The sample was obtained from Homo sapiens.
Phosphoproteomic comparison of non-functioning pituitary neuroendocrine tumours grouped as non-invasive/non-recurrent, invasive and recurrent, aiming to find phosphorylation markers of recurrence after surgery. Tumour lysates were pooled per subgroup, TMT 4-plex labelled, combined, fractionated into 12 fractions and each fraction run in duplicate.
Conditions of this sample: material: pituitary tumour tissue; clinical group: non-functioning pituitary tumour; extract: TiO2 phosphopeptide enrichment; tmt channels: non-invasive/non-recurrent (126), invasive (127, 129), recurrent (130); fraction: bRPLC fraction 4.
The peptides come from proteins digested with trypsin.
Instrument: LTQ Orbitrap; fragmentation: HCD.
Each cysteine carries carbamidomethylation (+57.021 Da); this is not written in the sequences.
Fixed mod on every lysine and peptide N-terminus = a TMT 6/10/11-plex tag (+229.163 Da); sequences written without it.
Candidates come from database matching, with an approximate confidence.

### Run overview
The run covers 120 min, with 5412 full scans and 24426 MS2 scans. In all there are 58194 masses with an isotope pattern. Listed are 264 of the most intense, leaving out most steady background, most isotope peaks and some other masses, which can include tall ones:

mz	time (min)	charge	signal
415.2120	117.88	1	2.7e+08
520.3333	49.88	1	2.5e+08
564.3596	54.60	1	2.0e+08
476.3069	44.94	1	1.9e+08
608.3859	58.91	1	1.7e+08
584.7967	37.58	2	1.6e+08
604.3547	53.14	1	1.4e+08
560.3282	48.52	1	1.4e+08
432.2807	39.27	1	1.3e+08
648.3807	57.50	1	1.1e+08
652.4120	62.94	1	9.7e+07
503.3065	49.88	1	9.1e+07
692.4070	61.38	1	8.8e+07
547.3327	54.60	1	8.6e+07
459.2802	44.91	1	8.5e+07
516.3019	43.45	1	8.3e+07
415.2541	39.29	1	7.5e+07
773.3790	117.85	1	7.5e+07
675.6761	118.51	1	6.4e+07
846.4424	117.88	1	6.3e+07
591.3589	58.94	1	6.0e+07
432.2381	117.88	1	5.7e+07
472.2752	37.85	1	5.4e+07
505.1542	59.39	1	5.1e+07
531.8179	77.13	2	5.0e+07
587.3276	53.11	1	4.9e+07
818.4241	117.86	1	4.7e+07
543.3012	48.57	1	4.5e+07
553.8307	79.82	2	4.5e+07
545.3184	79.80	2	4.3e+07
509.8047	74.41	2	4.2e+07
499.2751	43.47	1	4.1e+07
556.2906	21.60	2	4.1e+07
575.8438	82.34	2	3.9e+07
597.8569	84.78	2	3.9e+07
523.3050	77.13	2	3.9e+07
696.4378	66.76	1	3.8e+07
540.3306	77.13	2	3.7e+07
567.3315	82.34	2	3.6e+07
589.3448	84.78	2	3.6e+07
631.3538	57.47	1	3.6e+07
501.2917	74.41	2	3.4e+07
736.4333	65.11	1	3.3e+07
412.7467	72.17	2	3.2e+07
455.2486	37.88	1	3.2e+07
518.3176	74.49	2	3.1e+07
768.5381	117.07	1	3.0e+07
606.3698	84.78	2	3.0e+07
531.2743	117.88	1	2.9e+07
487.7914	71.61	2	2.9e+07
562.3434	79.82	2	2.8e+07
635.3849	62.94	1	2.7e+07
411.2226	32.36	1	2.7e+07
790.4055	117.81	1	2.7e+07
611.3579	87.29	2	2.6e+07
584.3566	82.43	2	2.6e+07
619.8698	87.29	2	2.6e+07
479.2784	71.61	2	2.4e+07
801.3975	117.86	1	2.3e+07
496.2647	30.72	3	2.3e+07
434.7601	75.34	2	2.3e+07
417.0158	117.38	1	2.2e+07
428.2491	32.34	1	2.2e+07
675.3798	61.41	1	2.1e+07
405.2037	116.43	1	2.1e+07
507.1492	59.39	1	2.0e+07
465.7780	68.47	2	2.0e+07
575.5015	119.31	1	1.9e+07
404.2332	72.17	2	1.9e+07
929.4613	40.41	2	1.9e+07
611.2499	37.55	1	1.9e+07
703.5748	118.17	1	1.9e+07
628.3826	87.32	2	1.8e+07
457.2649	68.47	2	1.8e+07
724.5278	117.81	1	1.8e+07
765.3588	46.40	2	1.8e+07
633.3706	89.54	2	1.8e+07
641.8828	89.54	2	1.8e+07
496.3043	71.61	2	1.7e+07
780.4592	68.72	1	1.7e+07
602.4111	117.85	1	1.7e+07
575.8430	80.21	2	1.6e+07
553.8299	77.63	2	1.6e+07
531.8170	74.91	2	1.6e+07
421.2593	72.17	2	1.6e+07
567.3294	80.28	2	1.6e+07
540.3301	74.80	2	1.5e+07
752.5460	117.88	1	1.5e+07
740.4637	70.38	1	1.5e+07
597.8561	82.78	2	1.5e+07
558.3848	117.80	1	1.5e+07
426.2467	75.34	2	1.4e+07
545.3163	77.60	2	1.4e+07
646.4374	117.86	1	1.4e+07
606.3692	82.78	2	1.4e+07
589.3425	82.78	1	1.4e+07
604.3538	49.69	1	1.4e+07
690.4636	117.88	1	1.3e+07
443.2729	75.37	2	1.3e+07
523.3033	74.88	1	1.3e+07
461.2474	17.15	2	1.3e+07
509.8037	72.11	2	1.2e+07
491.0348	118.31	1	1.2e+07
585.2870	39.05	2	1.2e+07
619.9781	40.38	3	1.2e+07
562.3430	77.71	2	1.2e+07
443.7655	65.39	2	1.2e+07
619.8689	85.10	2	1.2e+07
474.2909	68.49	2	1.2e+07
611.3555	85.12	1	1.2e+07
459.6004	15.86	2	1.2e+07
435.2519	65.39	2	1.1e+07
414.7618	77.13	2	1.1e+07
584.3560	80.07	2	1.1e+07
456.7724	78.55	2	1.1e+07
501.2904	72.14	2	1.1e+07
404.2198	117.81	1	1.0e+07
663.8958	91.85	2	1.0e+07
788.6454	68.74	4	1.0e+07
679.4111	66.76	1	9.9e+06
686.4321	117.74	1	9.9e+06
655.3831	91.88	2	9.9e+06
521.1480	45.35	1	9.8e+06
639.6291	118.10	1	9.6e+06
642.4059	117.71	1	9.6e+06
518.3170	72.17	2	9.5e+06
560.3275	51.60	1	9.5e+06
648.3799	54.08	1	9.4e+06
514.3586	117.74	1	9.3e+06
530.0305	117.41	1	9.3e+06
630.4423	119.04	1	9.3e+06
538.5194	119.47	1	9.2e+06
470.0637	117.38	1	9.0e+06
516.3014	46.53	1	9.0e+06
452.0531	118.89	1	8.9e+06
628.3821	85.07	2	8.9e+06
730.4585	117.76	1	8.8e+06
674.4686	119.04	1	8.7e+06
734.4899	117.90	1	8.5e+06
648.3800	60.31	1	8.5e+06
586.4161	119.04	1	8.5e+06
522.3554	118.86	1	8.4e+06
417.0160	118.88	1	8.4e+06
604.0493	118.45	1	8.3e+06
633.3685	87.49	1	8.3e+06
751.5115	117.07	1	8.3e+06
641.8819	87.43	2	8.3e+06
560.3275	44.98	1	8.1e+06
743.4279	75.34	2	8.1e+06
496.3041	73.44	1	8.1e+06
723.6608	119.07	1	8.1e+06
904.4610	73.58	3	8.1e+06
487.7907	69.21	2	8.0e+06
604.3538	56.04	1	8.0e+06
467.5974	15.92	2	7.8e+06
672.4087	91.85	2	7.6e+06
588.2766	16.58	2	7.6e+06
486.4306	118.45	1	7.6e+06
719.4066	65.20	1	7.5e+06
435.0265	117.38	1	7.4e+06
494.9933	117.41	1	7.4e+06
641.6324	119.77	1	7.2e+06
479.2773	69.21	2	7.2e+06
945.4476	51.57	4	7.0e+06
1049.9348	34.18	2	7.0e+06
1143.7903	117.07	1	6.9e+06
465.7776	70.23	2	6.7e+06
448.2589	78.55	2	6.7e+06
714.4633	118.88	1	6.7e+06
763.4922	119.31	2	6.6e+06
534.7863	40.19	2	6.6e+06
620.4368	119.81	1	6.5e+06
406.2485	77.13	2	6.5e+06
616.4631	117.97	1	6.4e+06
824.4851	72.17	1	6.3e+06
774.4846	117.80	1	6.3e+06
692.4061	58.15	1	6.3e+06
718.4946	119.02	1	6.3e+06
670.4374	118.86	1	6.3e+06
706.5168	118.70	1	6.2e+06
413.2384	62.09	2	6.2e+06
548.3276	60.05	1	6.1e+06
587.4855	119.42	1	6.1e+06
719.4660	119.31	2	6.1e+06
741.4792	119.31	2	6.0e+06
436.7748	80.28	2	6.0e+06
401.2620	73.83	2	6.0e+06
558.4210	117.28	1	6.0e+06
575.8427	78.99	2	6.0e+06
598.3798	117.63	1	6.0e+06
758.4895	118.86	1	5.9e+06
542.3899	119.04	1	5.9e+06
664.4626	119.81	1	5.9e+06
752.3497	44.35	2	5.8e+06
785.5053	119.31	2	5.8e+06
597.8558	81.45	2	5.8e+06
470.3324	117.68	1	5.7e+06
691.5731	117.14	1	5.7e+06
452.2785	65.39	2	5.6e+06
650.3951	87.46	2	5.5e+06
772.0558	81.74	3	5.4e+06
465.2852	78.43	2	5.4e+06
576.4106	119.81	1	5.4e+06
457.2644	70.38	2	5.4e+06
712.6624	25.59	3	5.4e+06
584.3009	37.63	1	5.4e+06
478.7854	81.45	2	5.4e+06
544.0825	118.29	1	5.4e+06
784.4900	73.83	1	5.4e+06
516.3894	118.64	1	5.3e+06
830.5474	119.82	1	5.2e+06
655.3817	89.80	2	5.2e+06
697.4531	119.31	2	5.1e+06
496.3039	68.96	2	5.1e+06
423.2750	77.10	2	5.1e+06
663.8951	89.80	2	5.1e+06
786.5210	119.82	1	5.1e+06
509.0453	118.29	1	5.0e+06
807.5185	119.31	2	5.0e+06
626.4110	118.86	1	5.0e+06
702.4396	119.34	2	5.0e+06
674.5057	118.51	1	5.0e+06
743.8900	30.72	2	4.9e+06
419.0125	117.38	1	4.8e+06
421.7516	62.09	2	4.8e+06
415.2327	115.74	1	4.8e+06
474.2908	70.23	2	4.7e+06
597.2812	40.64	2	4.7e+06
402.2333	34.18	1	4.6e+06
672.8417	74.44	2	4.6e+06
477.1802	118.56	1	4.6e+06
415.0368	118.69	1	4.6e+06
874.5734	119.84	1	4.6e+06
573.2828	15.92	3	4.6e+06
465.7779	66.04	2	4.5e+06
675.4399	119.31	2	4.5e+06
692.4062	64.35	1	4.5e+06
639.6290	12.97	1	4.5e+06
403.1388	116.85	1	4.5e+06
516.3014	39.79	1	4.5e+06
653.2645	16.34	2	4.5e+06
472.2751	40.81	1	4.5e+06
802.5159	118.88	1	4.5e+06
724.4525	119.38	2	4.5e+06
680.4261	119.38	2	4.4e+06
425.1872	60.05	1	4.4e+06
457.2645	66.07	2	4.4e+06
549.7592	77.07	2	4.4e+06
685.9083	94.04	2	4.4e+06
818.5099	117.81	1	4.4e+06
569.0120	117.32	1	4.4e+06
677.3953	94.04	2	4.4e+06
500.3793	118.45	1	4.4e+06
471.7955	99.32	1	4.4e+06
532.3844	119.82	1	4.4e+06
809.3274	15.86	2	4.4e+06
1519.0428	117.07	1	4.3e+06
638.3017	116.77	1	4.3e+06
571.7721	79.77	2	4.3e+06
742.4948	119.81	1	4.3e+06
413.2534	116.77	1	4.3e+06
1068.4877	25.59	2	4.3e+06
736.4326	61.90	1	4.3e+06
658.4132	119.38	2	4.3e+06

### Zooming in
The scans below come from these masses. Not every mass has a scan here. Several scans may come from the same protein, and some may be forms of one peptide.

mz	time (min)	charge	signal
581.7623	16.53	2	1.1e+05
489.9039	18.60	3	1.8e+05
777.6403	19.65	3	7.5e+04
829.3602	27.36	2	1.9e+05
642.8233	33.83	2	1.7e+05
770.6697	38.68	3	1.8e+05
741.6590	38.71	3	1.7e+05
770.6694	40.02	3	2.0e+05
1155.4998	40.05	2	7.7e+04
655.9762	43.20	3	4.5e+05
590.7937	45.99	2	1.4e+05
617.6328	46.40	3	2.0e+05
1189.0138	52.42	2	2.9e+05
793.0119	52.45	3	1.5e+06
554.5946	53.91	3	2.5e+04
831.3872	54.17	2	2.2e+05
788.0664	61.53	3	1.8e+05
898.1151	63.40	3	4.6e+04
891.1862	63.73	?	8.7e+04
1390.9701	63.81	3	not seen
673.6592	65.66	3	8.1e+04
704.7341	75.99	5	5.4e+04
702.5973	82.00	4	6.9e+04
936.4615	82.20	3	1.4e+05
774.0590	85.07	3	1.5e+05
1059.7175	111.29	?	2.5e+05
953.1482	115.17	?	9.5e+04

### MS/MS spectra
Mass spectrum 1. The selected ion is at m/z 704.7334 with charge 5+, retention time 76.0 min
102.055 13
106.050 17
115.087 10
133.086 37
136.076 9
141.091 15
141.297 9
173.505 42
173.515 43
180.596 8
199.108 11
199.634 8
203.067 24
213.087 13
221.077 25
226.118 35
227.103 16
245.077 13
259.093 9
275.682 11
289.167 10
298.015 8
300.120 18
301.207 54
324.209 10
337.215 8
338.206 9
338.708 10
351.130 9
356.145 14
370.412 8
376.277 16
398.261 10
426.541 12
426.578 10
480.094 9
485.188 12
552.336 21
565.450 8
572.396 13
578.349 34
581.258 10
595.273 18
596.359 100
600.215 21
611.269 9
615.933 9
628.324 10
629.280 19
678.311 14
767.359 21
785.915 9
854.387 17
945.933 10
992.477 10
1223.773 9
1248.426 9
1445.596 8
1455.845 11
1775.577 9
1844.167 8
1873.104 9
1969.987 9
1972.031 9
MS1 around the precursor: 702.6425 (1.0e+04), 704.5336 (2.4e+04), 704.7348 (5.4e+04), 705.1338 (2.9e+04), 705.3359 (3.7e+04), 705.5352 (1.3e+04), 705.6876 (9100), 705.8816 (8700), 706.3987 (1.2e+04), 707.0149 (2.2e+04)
Peptide call: APPTPPPSTDTAPQPDSSLEILPEEEDEGADS selected as M+1 60%
Marked peaks:
596.359	b4
301.207	b1
578.349	b4-H2O
221.077	y2
203.067	y2-H2O
600.215	int PEEED
629.280	int PDSSLE
300.120	int PDS
595.273	int PPPSTD
106.050	y1
356.145	int PEE
102.055	E immonium
485.188	int PEEE
398.261	b2

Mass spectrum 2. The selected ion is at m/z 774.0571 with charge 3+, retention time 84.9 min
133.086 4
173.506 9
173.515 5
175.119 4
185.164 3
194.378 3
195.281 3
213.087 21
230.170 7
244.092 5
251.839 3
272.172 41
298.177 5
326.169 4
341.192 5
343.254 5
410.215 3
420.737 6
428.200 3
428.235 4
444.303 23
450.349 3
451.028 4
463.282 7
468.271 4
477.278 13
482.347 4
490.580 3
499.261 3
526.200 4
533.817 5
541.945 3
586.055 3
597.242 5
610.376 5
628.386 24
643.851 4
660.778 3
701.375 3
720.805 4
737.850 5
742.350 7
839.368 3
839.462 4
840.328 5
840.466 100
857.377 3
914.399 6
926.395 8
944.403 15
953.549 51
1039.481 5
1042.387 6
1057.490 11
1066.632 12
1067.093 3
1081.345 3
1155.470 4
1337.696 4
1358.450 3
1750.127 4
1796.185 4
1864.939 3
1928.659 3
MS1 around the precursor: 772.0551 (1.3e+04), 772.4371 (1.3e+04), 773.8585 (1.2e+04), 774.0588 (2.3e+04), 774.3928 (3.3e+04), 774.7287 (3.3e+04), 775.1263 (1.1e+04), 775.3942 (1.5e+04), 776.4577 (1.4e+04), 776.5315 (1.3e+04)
Peptide call: LTPSPDIIVLSDNEASS(+79.97)PR 98%
Marked peaks:
840.466	b6
953.549	b7
272.172	y2
628.386	b4
444.303	b2
213.087	int PD
944.403	y9-H3PO4
1066.632	b8
1057.490	y10-H3PO4
230.170	intact tag
742.350	y7-H3PO4
1042.387	y9
341.192	y3-H3PO4
610.376	b4-H2O
840.328	y7
343.254	b1
597.242	y5
244.092	int NE
175.119	y1
1155.470	y10
326.169	int PDI
526.200	y4
857.377	y8-H3PO4
499.261	y5-H3PO4

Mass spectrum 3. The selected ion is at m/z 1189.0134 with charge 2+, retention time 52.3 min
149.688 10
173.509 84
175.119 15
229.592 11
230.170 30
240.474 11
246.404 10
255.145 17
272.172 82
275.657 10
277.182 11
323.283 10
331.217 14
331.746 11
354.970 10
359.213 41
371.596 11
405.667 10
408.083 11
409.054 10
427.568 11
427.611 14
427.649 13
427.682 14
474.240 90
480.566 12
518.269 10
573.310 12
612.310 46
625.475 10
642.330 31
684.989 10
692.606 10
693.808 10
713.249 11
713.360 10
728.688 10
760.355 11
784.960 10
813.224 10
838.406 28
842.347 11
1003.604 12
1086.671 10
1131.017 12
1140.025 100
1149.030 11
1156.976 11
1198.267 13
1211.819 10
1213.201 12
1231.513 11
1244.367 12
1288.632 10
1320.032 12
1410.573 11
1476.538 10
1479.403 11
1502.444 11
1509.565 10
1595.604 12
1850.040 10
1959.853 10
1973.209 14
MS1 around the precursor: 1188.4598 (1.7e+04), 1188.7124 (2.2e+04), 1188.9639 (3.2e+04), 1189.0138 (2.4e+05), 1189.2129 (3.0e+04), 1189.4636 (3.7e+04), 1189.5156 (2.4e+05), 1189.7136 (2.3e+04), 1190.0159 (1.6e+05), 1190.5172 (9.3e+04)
Peptide call: EDVS(+79.97)AGEDCGPLPEGGPEPR 99%
Marked peaks:
1140.025	p-H3PO4^2
474.240	b2
272.172	y2
612.310	y6
359.213	b1
642.330	b4-H3PO4
230.170	intact tag
838.406	y8
255.145	y2-NH3
175.119	y1
331.217	a1
573.310	b3
1231.513	b10-H3PO4

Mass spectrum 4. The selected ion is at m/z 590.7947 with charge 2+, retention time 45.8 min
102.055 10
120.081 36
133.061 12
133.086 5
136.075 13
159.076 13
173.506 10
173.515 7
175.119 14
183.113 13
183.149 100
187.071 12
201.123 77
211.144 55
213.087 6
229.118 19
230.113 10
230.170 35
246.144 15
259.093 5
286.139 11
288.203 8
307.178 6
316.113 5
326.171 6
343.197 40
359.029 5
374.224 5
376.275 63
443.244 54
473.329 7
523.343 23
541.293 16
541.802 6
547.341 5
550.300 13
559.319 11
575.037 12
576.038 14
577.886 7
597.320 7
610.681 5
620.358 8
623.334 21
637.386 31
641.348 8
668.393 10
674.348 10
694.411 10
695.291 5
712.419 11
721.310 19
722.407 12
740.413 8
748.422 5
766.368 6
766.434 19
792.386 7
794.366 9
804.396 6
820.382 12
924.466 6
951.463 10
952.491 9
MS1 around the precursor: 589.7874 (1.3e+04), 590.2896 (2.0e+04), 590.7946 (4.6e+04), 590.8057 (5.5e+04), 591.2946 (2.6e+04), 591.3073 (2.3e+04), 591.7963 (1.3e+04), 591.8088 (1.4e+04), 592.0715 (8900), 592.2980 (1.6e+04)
Peptide call: SGS(+79.97)PTVPIN 98%
Marked peaks:
443.244	b3-H3PO4
343.197	y3
230.170	intact tag
623.334	y6-NH3
229.118	y2-NH3
766.434	y8-H3PO4
721.310	b5-H2O
246.144	y2
133.061	y1
820.382	b6-H2O
740.413	b6-H3PO4
641.348	b5-H3PO4
541.802	p-H3PO4^2
326.171	y3-NH3
374.224	b2

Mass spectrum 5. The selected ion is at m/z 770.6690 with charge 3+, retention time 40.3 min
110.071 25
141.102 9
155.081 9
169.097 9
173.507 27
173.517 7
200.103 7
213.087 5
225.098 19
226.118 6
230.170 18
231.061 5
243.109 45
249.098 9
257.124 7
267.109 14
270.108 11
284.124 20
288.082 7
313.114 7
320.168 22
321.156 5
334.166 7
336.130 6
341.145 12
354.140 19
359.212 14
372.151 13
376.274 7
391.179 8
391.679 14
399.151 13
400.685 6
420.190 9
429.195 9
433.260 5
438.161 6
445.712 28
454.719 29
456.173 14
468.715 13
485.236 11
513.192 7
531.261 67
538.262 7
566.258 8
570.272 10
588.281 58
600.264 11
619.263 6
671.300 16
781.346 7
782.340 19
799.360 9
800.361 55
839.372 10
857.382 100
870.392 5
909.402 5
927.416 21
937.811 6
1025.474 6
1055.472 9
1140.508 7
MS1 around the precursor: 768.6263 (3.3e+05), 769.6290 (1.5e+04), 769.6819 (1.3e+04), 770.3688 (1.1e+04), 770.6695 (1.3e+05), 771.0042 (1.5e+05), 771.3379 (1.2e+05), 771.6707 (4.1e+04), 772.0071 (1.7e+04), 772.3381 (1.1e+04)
Peptide call: EGDGPDGPADDGAGAQADLEHS 99%
Marked peaks:
857.382	b7
531.261	b3
588.281	b4
800.361	b6
243.109	y2
110.071	H immonium
927.416	y9
284.124	int PAD
354.140	y3-H2O
225.098	y2-H2O
230.170	intact tag
671.300	y6
267.109	int EH
359.212	b1
456.173	int PADDG
399.151	int PADD
372.151	y3
341.145	int DGPA
600.264	y5
270.108	int DGP
485.236	y4
570.272	b4-H2O
839.372	b7-H2O
141.102	int PA-CO
249.098	int EH-H2O
155.081	int GP
1055.472	y11
429.195	int ADLE
799.360	y7
169.097	int PA
391.179	y7-H2O^2
781.346	y7-H2O
1140.508	b10
200.103	int AQ
257.124	int GAQ
288.082	int DDG
226.118	int GPA
1025.474	b9
909.402	y9-H2O
870.392	y8
231.061	int DD
213.087	int PD

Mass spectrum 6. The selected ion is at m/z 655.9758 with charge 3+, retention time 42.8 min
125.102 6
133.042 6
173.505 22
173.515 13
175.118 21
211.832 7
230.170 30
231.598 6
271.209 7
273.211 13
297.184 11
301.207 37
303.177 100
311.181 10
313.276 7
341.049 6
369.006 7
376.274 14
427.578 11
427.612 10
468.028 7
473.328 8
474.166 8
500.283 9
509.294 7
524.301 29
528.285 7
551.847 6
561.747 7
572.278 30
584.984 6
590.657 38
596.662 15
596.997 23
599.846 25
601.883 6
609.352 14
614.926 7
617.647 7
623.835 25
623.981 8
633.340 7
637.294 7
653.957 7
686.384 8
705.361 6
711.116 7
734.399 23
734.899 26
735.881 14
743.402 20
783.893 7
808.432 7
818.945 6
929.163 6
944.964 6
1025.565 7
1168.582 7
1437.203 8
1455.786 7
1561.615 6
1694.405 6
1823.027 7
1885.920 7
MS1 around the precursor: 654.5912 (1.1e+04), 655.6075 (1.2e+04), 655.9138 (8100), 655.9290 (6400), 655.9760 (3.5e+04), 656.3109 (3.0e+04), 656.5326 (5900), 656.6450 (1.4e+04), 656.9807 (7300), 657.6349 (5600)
Peptide call: APGS(+79.97)PAAPRIS(+79.97)PGDQR 90%
Marked peaks:
303.177	y2
301.207	b1
572.278	y5
230.170	intact tag
524.301	b4-H3PO4
623.835	y12-H3PO4^2
175.118	y1
273.211	a1

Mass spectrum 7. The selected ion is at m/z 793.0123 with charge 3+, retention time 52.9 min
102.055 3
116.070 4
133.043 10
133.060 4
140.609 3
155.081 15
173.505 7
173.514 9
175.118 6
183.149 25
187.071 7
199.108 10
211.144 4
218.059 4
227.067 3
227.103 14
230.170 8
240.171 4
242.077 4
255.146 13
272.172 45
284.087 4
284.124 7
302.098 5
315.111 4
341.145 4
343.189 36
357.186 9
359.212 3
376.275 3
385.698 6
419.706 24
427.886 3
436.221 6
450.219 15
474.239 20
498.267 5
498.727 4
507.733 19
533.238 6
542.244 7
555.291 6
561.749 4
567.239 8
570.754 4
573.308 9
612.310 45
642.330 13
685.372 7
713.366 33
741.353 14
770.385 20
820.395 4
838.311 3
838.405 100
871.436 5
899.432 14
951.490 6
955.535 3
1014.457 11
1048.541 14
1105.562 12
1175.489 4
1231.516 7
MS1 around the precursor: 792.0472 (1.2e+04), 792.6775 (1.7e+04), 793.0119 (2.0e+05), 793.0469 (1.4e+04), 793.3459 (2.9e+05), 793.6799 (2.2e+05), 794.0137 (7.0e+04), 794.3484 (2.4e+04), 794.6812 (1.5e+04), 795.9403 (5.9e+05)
The same neutral mass as scan 3, in a different charge state. Shared peaks include scan 3's b1, b2, b3, y1, y2, y6 and y8.
Peptide call: EDVS(+79.97)AGEDCGPLPEGGPEPR 99%
Marked peaks:
838.405	y8
272.172	y2
612.310	y6
713.366	b5-H3PO4
183.149	int PL-CO
419.706	y8^2
770.385	b6-H3PO4
474.239	b2
155.081	int GP
741.353	y7
899.432	b7-H3PO4
1048.541	y10
227.103	int PE
642.330	b4-H3PO4
255.146	y2-NH3
1105.562	y11
1014.457	b8-H3PO4
133.043	C(cam) immonium
199.108	int PE-CO
573.308	b3
567.239	int PEGGPE
230.170	intact tag
187.071	int GE
1231.516	b10-H3PO4
284.124	int PEG
175.118	y1
951.490	y9
555.291	y5
498.267	y4
302.098	int GED
315.111	int CGP
341.145	int PEGG
218.059	int CG
820.395	y8-H2O
284.087	int GED-H2O
211.144	int PL
102.055	E immonium
359.212	b1

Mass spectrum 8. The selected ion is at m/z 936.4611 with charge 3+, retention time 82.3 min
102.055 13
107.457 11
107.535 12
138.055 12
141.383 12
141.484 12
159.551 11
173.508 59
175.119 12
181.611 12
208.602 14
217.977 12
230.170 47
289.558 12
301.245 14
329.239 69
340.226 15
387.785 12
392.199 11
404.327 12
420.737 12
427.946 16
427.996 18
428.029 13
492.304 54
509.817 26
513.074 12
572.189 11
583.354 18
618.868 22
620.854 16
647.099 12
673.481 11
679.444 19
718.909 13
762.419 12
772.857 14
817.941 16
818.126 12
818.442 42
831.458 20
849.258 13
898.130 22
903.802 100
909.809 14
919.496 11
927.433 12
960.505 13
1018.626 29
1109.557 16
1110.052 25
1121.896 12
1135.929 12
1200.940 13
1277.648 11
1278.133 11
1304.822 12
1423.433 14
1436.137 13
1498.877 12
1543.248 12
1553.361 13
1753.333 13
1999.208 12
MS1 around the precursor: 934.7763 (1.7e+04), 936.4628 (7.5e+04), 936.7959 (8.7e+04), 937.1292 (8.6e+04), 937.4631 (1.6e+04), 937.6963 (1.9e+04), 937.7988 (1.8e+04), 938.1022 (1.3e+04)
Peptide call: VYPNGAEDES(+79.97)AEAFPLEFKR 99%
Marked peaks:
903.802	p-H3PO4^3
329.239	b1
492.304	b2
230.170	intact tag
1018.626	y6
509.817	y6^2
1110.052	y18-H3PO4^2 iso1
618.868	y8^2
831.458	b6
679.444	y3
583.354	y7^2
1109.557	y18-H3PO4^2
817.941	y12-H3PO4^2
340.226	y3^2
301.245	a1
718.909	y10^2
960.505	b7
102.055	E immonium
175.119	y1

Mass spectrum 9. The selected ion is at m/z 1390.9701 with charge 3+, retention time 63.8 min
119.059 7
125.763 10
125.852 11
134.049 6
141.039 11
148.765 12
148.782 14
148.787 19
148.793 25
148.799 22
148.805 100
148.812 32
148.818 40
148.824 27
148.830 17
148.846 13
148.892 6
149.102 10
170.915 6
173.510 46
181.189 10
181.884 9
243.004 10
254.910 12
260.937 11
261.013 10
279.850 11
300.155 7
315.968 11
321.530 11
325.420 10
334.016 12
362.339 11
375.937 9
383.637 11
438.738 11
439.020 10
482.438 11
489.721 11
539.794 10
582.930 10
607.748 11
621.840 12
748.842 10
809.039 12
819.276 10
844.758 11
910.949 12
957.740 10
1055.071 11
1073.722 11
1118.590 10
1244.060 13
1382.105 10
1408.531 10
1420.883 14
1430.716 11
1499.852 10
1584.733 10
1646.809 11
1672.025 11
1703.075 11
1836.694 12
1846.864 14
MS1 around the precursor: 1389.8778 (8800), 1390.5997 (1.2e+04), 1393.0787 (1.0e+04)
Peptide call: none found

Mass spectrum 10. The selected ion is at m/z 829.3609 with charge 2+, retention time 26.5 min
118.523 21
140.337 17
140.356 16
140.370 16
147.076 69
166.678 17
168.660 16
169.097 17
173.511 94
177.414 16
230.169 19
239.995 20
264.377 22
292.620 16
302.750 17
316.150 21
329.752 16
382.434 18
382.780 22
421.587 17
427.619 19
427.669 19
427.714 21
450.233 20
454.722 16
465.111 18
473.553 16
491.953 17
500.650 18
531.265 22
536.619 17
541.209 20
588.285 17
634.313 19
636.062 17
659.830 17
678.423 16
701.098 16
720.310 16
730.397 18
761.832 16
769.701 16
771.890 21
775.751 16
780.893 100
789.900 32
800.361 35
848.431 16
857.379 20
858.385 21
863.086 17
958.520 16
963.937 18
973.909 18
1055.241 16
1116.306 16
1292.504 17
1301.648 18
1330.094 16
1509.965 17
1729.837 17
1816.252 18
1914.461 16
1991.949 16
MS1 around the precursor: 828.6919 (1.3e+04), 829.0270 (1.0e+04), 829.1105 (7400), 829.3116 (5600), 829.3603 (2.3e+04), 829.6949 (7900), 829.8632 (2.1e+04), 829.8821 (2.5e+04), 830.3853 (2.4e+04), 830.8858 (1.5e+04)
Against scan 5, the neutral mass is about 652.28 Da lighter. The peaks in common include that scan's b3, b4, b6 and b7. Moved by the same mass: scan 5's y7 to 147.076 (y1 here).
Peptide call: EGDGPDGPADDGAGAQ 90%
Marked peaks:
147.076	y1
800.361	b6
531.265	b3
858.385	b7 iso1
857.379	b7
230.169	intact tag
588.285	b4

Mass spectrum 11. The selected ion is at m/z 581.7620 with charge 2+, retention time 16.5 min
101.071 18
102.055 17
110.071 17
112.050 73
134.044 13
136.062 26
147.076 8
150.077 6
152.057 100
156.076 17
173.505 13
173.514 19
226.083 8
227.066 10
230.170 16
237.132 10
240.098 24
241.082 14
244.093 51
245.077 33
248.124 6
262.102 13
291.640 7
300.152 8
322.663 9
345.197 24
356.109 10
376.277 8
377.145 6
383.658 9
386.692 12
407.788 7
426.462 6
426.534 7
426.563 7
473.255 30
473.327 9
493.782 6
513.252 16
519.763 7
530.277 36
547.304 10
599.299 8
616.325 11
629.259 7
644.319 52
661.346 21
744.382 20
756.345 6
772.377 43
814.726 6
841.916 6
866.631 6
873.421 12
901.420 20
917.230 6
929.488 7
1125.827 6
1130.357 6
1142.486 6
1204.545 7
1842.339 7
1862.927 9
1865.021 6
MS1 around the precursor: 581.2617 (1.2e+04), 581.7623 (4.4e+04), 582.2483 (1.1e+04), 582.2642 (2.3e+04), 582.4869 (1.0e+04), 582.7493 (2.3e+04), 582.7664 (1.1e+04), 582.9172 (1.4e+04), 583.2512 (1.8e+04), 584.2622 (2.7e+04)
Peptide call: DQGNQEQD 99%
Marked peaks:
644.319	b4
244.093	y2-H2O
772.377	b5
530.277	b3
245.077	y2-NH3
473.255	b2
345.197	b1
744.382	a5
901.420	b6
101.071	Q immonium
102.055	E immonium
513.252	b3-NH3
230.170	intact tag
262.102	y2
134.044	y1
873.421	a6
616.325	a4

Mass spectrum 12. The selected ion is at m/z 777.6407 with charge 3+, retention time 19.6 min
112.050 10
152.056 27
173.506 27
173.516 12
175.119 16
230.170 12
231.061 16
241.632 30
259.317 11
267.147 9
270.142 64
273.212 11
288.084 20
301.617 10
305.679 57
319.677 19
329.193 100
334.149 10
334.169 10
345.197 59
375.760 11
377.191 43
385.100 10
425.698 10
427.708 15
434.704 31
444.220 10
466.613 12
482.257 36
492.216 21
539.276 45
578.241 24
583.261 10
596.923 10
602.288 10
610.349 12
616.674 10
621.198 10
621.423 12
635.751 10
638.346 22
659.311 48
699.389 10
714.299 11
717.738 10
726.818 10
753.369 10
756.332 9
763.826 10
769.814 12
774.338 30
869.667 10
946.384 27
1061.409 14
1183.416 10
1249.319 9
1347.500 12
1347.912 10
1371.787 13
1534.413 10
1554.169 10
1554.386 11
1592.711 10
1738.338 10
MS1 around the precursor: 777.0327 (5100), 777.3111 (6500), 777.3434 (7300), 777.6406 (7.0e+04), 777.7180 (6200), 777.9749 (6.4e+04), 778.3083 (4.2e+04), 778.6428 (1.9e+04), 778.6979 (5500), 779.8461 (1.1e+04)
Peptide call: N(+0.98)HGVDDDGDDDGDDGGTDGPR 99%
Marked peaks:
329.193	y3
270.142	b3^2
345.197	b1
659.311	y7
539.276	b3
377.191	b5^2
482.257	b2
434.704	b6^2
774.338	y8
241.632	b2^2
946.384	y10
578.241	b9^2
638.346	b4
492.216	b7^2
288.084	int DDG
319.677	b4^2
175.119	y1
231.061	int DD
1061.409	y11
610.349	a4
230.170	intact tag
425.698	b6-H2O^2
753.369	b5
602.288	y6
635.751	b10^2
444.220	y4
756.332	y8-H2O

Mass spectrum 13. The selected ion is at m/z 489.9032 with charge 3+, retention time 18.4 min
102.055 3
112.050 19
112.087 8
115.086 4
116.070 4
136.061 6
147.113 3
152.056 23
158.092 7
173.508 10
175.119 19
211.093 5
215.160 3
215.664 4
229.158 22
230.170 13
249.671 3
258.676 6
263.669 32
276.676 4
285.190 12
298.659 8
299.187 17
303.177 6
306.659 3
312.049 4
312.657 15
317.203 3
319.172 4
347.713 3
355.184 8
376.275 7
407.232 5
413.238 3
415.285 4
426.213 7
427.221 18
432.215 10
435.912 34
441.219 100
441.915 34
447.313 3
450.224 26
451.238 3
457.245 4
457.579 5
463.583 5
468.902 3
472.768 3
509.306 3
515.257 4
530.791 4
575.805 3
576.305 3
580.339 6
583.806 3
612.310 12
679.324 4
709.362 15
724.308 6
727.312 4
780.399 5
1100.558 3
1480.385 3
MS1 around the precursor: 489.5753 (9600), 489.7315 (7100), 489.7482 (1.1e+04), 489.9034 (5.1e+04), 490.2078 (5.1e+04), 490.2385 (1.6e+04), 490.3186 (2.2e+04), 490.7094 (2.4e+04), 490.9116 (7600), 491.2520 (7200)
Peptide call: ARS(+79.97)APPM(+15.99)EGAR 99%
Marked peaks:
263.669	b3-H3PO4^2
229.158	b2^2
175.119	y1
299.187	b4-H3PO4^2
709.362	y7-CH4SO
312.657	b3^2
230.170	intact tag
612.310	y6-CH4SO
432.215	y4
112.087	R-NH3 immonium
158.092	y1-NH3
303.177	y3
457.579	p-H3PO4^3 iso1
780.399	y8-CH4SO
457.245	p-H3PO4^3
515.257	y5-CH4SO
347.713	b5-H3PO4^2
102.055	E immonium

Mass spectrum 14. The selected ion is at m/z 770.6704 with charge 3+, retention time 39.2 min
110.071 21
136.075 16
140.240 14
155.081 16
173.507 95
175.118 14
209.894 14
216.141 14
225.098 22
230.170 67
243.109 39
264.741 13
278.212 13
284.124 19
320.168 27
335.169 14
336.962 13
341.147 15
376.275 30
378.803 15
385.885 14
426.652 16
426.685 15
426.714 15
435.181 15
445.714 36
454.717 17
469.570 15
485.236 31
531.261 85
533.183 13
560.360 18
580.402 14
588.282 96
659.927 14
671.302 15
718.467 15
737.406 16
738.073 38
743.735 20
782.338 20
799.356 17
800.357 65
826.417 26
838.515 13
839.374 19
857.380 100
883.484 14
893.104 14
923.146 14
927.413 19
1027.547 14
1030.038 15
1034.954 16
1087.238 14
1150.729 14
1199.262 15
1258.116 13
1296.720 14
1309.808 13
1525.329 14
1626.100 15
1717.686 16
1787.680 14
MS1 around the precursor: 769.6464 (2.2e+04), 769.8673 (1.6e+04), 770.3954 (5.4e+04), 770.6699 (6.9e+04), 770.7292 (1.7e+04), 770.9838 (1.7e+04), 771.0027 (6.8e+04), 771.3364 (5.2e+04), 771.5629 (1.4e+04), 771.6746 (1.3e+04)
The same precursor as scan 5. Recurring here: scan 5's b4, b6, b7, y2, y4, y6, y7 and y9.
Peptide call: EGDGPDGPADDGAGAQADLEHS 90%
Marked peaks:
857.380	b7
588.282	b4
531.261	b3
230.170	intact tag
800.357	b6
243.109	y2
485.236	y4
225.098	y2-H2O
110.071	H immonium
782.338	b6-H2O
927.413	y9
839.374	b7-H2O
284.124	int PAD
799.356	y7
341.147	int DGPA
671.302	y6

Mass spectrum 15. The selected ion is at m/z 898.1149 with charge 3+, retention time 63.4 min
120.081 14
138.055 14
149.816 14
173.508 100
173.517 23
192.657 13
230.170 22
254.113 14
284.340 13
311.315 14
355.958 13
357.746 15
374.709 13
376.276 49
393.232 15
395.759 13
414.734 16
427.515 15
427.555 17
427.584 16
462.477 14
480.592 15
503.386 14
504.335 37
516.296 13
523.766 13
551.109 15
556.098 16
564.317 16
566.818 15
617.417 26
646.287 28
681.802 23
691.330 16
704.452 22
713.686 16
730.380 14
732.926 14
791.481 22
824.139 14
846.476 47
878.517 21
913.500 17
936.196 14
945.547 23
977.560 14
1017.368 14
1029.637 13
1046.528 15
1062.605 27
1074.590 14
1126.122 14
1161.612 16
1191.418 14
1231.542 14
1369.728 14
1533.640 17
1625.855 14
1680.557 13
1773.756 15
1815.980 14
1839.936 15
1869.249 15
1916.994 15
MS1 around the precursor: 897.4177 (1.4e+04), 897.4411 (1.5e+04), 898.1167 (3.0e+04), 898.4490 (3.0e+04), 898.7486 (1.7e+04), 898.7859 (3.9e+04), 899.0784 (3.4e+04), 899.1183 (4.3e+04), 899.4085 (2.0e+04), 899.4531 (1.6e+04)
Peptide call: VSITSEVESTSNS(+79.97)PSSSSLQK 75%; else VSITSEVESTS(+79.97)NSPSSSSLQK 15%; else VSITSEVEST(+79.97)SNSPSSSSLQK 5%
Same sequence; the site is what is uncertain.
Marked peaks (top candidate):
376.276	y1
846.476	b6
504.335	y2
1062.605	y8
617.417	y3
945.547	b7
791.481	y5
704.452	y4
230.170	intact tag
878.517	y6
1161.612	b9
1074.590	b8

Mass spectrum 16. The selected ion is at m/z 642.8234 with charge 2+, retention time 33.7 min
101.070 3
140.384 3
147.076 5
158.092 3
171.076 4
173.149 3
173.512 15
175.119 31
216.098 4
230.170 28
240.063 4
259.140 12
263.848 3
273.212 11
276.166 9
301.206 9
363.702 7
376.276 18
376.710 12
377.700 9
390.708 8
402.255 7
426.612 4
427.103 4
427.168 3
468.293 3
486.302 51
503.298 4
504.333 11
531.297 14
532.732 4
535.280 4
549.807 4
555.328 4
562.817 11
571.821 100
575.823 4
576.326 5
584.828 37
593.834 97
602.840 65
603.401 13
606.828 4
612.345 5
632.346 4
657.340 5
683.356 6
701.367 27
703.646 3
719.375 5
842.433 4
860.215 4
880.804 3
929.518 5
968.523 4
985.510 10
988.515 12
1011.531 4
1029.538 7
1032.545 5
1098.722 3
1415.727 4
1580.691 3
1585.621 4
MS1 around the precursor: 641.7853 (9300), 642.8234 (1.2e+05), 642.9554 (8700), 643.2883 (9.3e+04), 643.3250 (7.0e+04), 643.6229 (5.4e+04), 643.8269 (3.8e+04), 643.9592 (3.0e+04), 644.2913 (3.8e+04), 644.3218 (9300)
Peptide call: ATETS(+79.97)PLTR 99%
Marked peaks:
593.834	p-H3PO4^2
486.302	y4
175.119	y1
230.170	intact tag
701.367	b5-H3PO4
531.297	b3
259.140	y2-NH3
273.212	a1
301.206	b1
276.166	y2
402.255	b2
632.346	b4
503.298	a3
555.328	y5-H3PO4
158.092	y1-NH3
468.293	y4-H2O

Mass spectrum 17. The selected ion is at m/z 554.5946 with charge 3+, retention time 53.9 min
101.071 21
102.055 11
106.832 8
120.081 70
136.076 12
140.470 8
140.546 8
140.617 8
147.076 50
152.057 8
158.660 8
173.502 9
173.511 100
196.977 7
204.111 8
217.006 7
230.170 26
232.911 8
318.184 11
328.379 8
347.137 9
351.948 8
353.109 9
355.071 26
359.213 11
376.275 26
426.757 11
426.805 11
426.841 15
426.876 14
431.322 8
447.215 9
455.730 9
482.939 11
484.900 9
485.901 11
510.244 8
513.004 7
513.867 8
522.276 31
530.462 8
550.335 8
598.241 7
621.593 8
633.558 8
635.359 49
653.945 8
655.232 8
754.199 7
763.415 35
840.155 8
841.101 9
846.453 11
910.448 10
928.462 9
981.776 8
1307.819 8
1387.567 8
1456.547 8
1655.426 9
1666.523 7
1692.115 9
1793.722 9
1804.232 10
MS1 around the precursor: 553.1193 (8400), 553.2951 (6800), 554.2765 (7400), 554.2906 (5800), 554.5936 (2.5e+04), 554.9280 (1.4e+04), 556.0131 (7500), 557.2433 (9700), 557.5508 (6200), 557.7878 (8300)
Peptide call: EYLQM(+15.99)AQN(+0.98)GSFQ 85%
Marked peaks:
120.081	F immonium
147.076	y1
635.359	b3
763.415	b4
522.276	b2
230.170	intact tag
101.071	Q immonium
136.076	Y immonium
102.055	E immonium
846.453	b5-CH4SO
359.213	b1
910.448	b5
347.137	int QM(+15.99)A

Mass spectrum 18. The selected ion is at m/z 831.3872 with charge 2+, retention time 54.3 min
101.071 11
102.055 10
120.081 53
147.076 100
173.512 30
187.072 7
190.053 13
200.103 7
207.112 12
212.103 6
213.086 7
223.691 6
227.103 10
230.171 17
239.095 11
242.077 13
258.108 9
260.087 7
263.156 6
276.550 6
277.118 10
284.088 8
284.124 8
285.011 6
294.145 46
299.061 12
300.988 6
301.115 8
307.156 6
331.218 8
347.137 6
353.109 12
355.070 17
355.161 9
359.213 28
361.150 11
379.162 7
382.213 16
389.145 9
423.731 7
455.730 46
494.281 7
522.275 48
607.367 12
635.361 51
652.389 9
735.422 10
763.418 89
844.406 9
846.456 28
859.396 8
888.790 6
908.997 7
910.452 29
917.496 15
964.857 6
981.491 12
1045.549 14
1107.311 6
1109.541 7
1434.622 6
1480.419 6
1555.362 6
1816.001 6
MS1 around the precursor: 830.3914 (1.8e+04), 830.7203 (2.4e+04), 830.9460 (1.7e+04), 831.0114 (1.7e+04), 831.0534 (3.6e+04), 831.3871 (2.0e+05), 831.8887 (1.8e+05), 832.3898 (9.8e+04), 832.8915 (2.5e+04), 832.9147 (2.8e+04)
Same neutral mass as scan 17, in a different charge state and at about the same time. Recurring here: scan 17's b1, b2, b3, b4, b5 and y1.
Peptide call: EYLQM(+15.99)AQN(+0.98)GSFQ 90%
Marked peaks:
147.076	y1
763.418	b4
120.081	F immonium
635.361	b3
522.275	b2
294.145	y2
910.452	b5
846.456	b5-CH4SO
359.213	b1
230.171	intact tag
917.496	b6-CH4SO
1045.549	b7-CH4SO
242.077	int N(+0.98)GS-H2O
607.367	a3
981.491	b6
101.071	Q immonium
735.422	a4
277.118	y2-NH3
102.055	E immonium
301.115	int QN(+0.98)G
331.218	a1
1109.541	b7
200.103	int AQ
494.281	a2
260.087	int N(+0.98)GS
347.137	int QM(+15.99)A

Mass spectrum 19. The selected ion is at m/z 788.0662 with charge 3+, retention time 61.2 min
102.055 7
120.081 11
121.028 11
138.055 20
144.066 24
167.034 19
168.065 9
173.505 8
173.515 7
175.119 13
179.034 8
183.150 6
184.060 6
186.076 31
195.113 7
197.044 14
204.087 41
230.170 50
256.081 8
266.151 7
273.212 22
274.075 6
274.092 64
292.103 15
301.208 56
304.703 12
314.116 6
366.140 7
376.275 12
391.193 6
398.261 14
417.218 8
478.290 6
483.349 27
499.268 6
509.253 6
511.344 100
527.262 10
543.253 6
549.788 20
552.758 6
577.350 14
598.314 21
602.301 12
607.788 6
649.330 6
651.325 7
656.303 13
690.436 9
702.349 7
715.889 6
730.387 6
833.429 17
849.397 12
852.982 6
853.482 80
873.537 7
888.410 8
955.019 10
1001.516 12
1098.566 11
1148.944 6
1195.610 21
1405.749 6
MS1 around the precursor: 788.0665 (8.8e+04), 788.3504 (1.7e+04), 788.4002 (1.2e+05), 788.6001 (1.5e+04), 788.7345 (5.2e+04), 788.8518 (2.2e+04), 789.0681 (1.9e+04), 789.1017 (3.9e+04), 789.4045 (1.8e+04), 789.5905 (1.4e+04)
Peptide call: APLPPPAPS(+656.23)QFQAR 90%
Marked peaks:
511.344	b3
853.482	Y0^2
274.092	ox NeuAc-H2O
301.208	b1
230.170	intact tag
204.087	ox HexNAc
186.076	ox HexNAc-H2O
483.349	a3
144.066	ox HexNAc fragment
273.212	a1
1195.610	y11
598.314	y11^2
549.788	y10^2
138.055	ox HexNAc fragment
833.429	y7
292.103	ox NeuAc
398.261	b2
175.119	y1
1001.516	y9
120.081	F immonium
1098.566	y10
955.019	Y1^2
168.065	ox HexNAc-2H2O
417.218	y7^2
873.537	b7
195.113	int PP
366.140	ox HexHexNAc
266.151	int PPA
1405.749	y13

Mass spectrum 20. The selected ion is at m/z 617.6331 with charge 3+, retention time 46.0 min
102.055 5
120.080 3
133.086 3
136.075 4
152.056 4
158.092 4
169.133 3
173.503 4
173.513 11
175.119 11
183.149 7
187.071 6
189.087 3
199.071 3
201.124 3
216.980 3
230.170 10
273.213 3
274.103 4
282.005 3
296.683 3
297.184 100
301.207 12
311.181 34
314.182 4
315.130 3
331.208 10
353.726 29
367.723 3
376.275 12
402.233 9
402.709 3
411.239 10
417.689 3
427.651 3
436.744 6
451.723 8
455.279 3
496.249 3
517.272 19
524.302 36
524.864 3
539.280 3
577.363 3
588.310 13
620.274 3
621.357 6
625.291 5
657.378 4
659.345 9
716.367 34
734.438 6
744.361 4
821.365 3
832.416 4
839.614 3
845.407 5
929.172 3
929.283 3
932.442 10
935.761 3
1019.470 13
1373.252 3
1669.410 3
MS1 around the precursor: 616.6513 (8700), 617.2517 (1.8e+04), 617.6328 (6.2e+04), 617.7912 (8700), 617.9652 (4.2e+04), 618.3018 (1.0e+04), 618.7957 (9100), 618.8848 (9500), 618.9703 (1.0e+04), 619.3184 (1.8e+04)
Peptide call: APGS(+79.97)PLSSEGAAGEGVR 99%
Marked peaks:
524.302	b4-H3PO4
716.367	y8
517.272	y5
588.310	y6
1019.470	y11
301.207	b1
175.119	y1
932.442	y10
230.170	intact tag
331.208	y3
659.345	y7
734.438	b6-H3PO4
621.357	b5-H3PO4
102.055	E immonium
845.407	y9
832.416	b6
274.103	int SEG
314.182	y3-NH3
158.092	y1-NH3
455.279	b3
315.130	int AGEG
273.213	a1

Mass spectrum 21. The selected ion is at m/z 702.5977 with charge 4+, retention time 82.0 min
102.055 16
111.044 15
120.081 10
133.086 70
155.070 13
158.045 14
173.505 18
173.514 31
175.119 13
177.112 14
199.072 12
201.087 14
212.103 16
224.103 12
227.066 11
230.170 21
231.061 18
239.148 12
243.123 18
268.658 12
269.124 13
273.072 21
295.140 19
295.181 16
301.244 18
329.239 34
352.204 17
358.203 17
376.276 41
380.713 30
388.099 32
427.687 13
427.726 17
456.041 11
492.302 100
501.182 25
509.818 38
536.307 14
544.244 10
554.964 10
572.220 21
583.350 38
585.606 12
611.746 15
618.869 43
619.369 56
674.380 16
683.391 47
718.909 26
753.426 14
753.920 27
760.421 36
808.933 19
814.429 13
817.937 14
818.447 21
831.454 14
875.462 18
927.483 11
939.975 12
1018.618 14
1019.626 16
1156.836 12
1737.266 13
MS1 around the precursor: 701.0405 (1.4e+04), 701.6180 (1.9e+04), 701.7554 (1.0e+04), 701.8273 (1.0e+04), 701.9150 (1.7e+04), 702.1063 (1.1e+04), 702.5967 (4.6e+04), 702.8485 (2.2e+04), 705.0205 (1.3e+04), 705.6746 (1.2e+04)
Same neutral mass as scan 8, at another charge and at about the same time. Recurring here: scan 8's b2, b6, y1, y6, y6^2, y7^2, y8^2 and y10^2.
Peptide call: VYPNGAEDES(+79.97)AEAFPLEFKR 99%
Marked peaks:
492.302	b2
619.369	y8^2 iso1
683.391	y9^2
618.869	y8^2
583.350	y7^2
509.818	y6^2
760.421	b5
329.239	b1
718.909	y10^2
818.447	y12-H3PO4^2 iso1
230.170	intact tag
875.462	y13-H3PO4^2
301.244	a1
674.380	y9-H2O^2
102.055	E immonium
1019.626	y6 iso1
753.426	y11-H3PO4^2
1018.618	y6
831.454	b6
817.937	y12-H3PO4^2
175.119	y1
814.429	b6-NH3
269.124	int PNG
939.975	y14-H3PO4^2
120.081	F immonium

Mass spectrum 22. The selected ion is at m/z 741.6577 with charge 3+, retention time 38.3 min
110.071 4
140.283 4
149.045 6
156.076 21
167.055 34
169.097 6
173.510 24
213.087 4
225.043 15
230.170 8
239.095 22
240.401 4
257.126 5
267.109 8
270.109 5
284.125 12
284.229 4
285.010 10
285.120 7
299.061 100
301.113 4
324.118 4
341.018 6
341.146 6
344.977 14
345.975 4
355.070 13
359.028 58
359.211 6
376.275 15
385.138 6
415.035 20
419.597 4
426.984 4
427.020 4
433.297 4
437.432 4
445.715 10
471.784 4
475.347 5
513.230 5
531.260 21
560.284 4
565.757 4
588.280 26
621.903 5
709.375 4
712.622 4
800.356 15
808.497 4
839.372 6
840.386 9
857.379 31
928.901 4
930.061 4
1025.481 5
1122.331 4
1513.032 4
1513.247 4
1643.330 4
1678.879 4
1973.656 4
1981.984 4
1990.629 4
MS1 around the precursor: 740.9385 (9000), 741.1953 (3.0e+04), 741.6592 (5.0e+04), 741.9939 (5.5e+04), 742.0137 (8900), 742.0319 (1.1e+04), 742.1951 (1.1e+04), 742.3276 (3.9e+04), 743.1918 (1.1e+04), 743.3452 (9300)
Against scan 5, the neutral mass is about 87.03 Da lighter. Shared peaks include that scan's b1, b3, b4, b6, b7 and b9. Shifted by that mass: scan 5's y2 to 156.076 (y1 here), y3 to 285.120 (y2 here), y5 to 513.230 (y4 here), y9 to 840.386 (y8 here).
Peptide call: EGDGPDGPADDGAGAQADLEH 99%
Marked peaks:
857.379	b7
588.280	b4
156.076	y1
531.260	b3
800.356	b6
284.125	int PAD
840.386	y8
267.109	y2-H2O
230.170	intact tag
285.120	y2
341.146	int DGPA
839.372	b7-H2O
359.211	b1
385.138	int DGPD
513.230	y4
270.109	int DGP
1025.481	b9
257.126	int GAQ
110.071	H immonium
301.113	int DGAG
560.284	a4

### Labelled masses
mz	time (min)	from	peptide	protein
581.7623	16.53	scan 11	DQGNQEQD	SPARCL1
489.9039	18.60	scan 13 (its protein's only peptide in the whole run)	ARS(+79.97)APPM(+15.99)EGAR	PTOV1 (rests on one peptide)
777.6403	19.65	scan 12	N(+0.98)HGVDDDGDDDGDDGGTDGPR	SPARCL1
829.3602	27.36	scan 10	EGDGPDGPADDGAGAQ	POMC
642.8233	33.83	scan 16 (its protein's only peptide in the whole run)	ATETS(+79.97)PLTR	KIF21B (rests on one peptide)
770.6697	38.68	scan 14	EGDGPDGPADDGAGAQADLEHS	POMC
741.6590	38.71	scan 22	EGDGPDGPADDGAGAQADLEH	POMC
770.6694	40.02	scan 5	EGDGPDGPADDGAGAQADLEHS	POMC
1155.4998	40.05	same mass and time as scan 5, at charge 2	EGDGPDGPADDGAGAQADLEHS	POMC
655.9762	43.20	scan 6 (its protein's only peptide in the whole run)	APGS(+79.97)PAAPRIS(+79.97)PGDQR	NPDC1 (rests on one peptide)
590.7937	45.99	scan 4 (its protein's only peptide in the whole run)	SGS(+79.97)PTVPIN	CAMK2D (rests on one peptide)
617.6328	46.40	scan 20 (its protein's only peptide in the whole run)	APGS(+79.97)PLSSEGAAGEGVR	RCSD1 (rests on one peptide)
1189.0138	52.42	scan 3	EDVS(+79.97)AGEDCGPLPEGGPEPR	POMC
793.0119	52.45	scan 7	EDVS(+79.97)AGEDCGPLPEGGPEPR	POMC
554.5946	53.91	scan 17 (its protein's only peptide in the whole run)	EYLQM(+15.99)AQN(+0.98)GSFQ	CARS1 (rests on one peptide)
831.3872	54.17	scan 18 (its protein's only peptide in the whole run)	EYLQM(+15.99)AQN(+0.98)GSFQ	CARS1 (rests on one peptide)
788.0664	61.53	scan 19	APLPPPAPS(+656.23)QFQAR	VGF
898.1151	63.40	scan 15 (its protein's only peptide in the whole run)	VSITSEVESTSNS(+79.97)PSSSSLQK (site uncertain)	ATP7A (rests on one peptide)
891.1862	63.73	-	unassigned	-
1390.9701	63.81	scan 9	unassigned	-
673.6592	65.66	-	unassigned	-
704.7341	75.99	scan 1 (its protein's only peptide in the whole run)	APPTPPPSTDTAPQPDSSLEILPEEEDEGADS selected as M+1 (uncertain)	TBC1D17, if the peptide is right (rests on one peptide)
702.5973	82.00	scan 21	VYPNGAEDES(+79.97)AEAFPLEFKR	POMC
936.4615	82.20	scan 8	VYPNGAEDES(+79.97)AEAFPLEFKR	POMC
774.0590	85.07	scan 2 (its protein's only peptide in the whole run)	LTPSPDIIVLSDNEASS(+79.97)PR	GATAD2B (rests on one peptide)
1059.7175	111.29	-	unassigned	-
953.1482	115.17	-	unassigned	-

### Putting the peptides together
- Scans 3, 5, 7, 8, 10, 14, 21 and 22: 5 peptides of Pro-opiomelanocortin (POMC, P01189). These scans cover residues 105-124, 159-178 and 187-208 of its 267 residues.
- Scans 11 and 12: 2 peptides of SPARC-like protein 1 (SPARCL1, Q14515). These scans cover residues 187-194 and 334-354 of its 664 residues.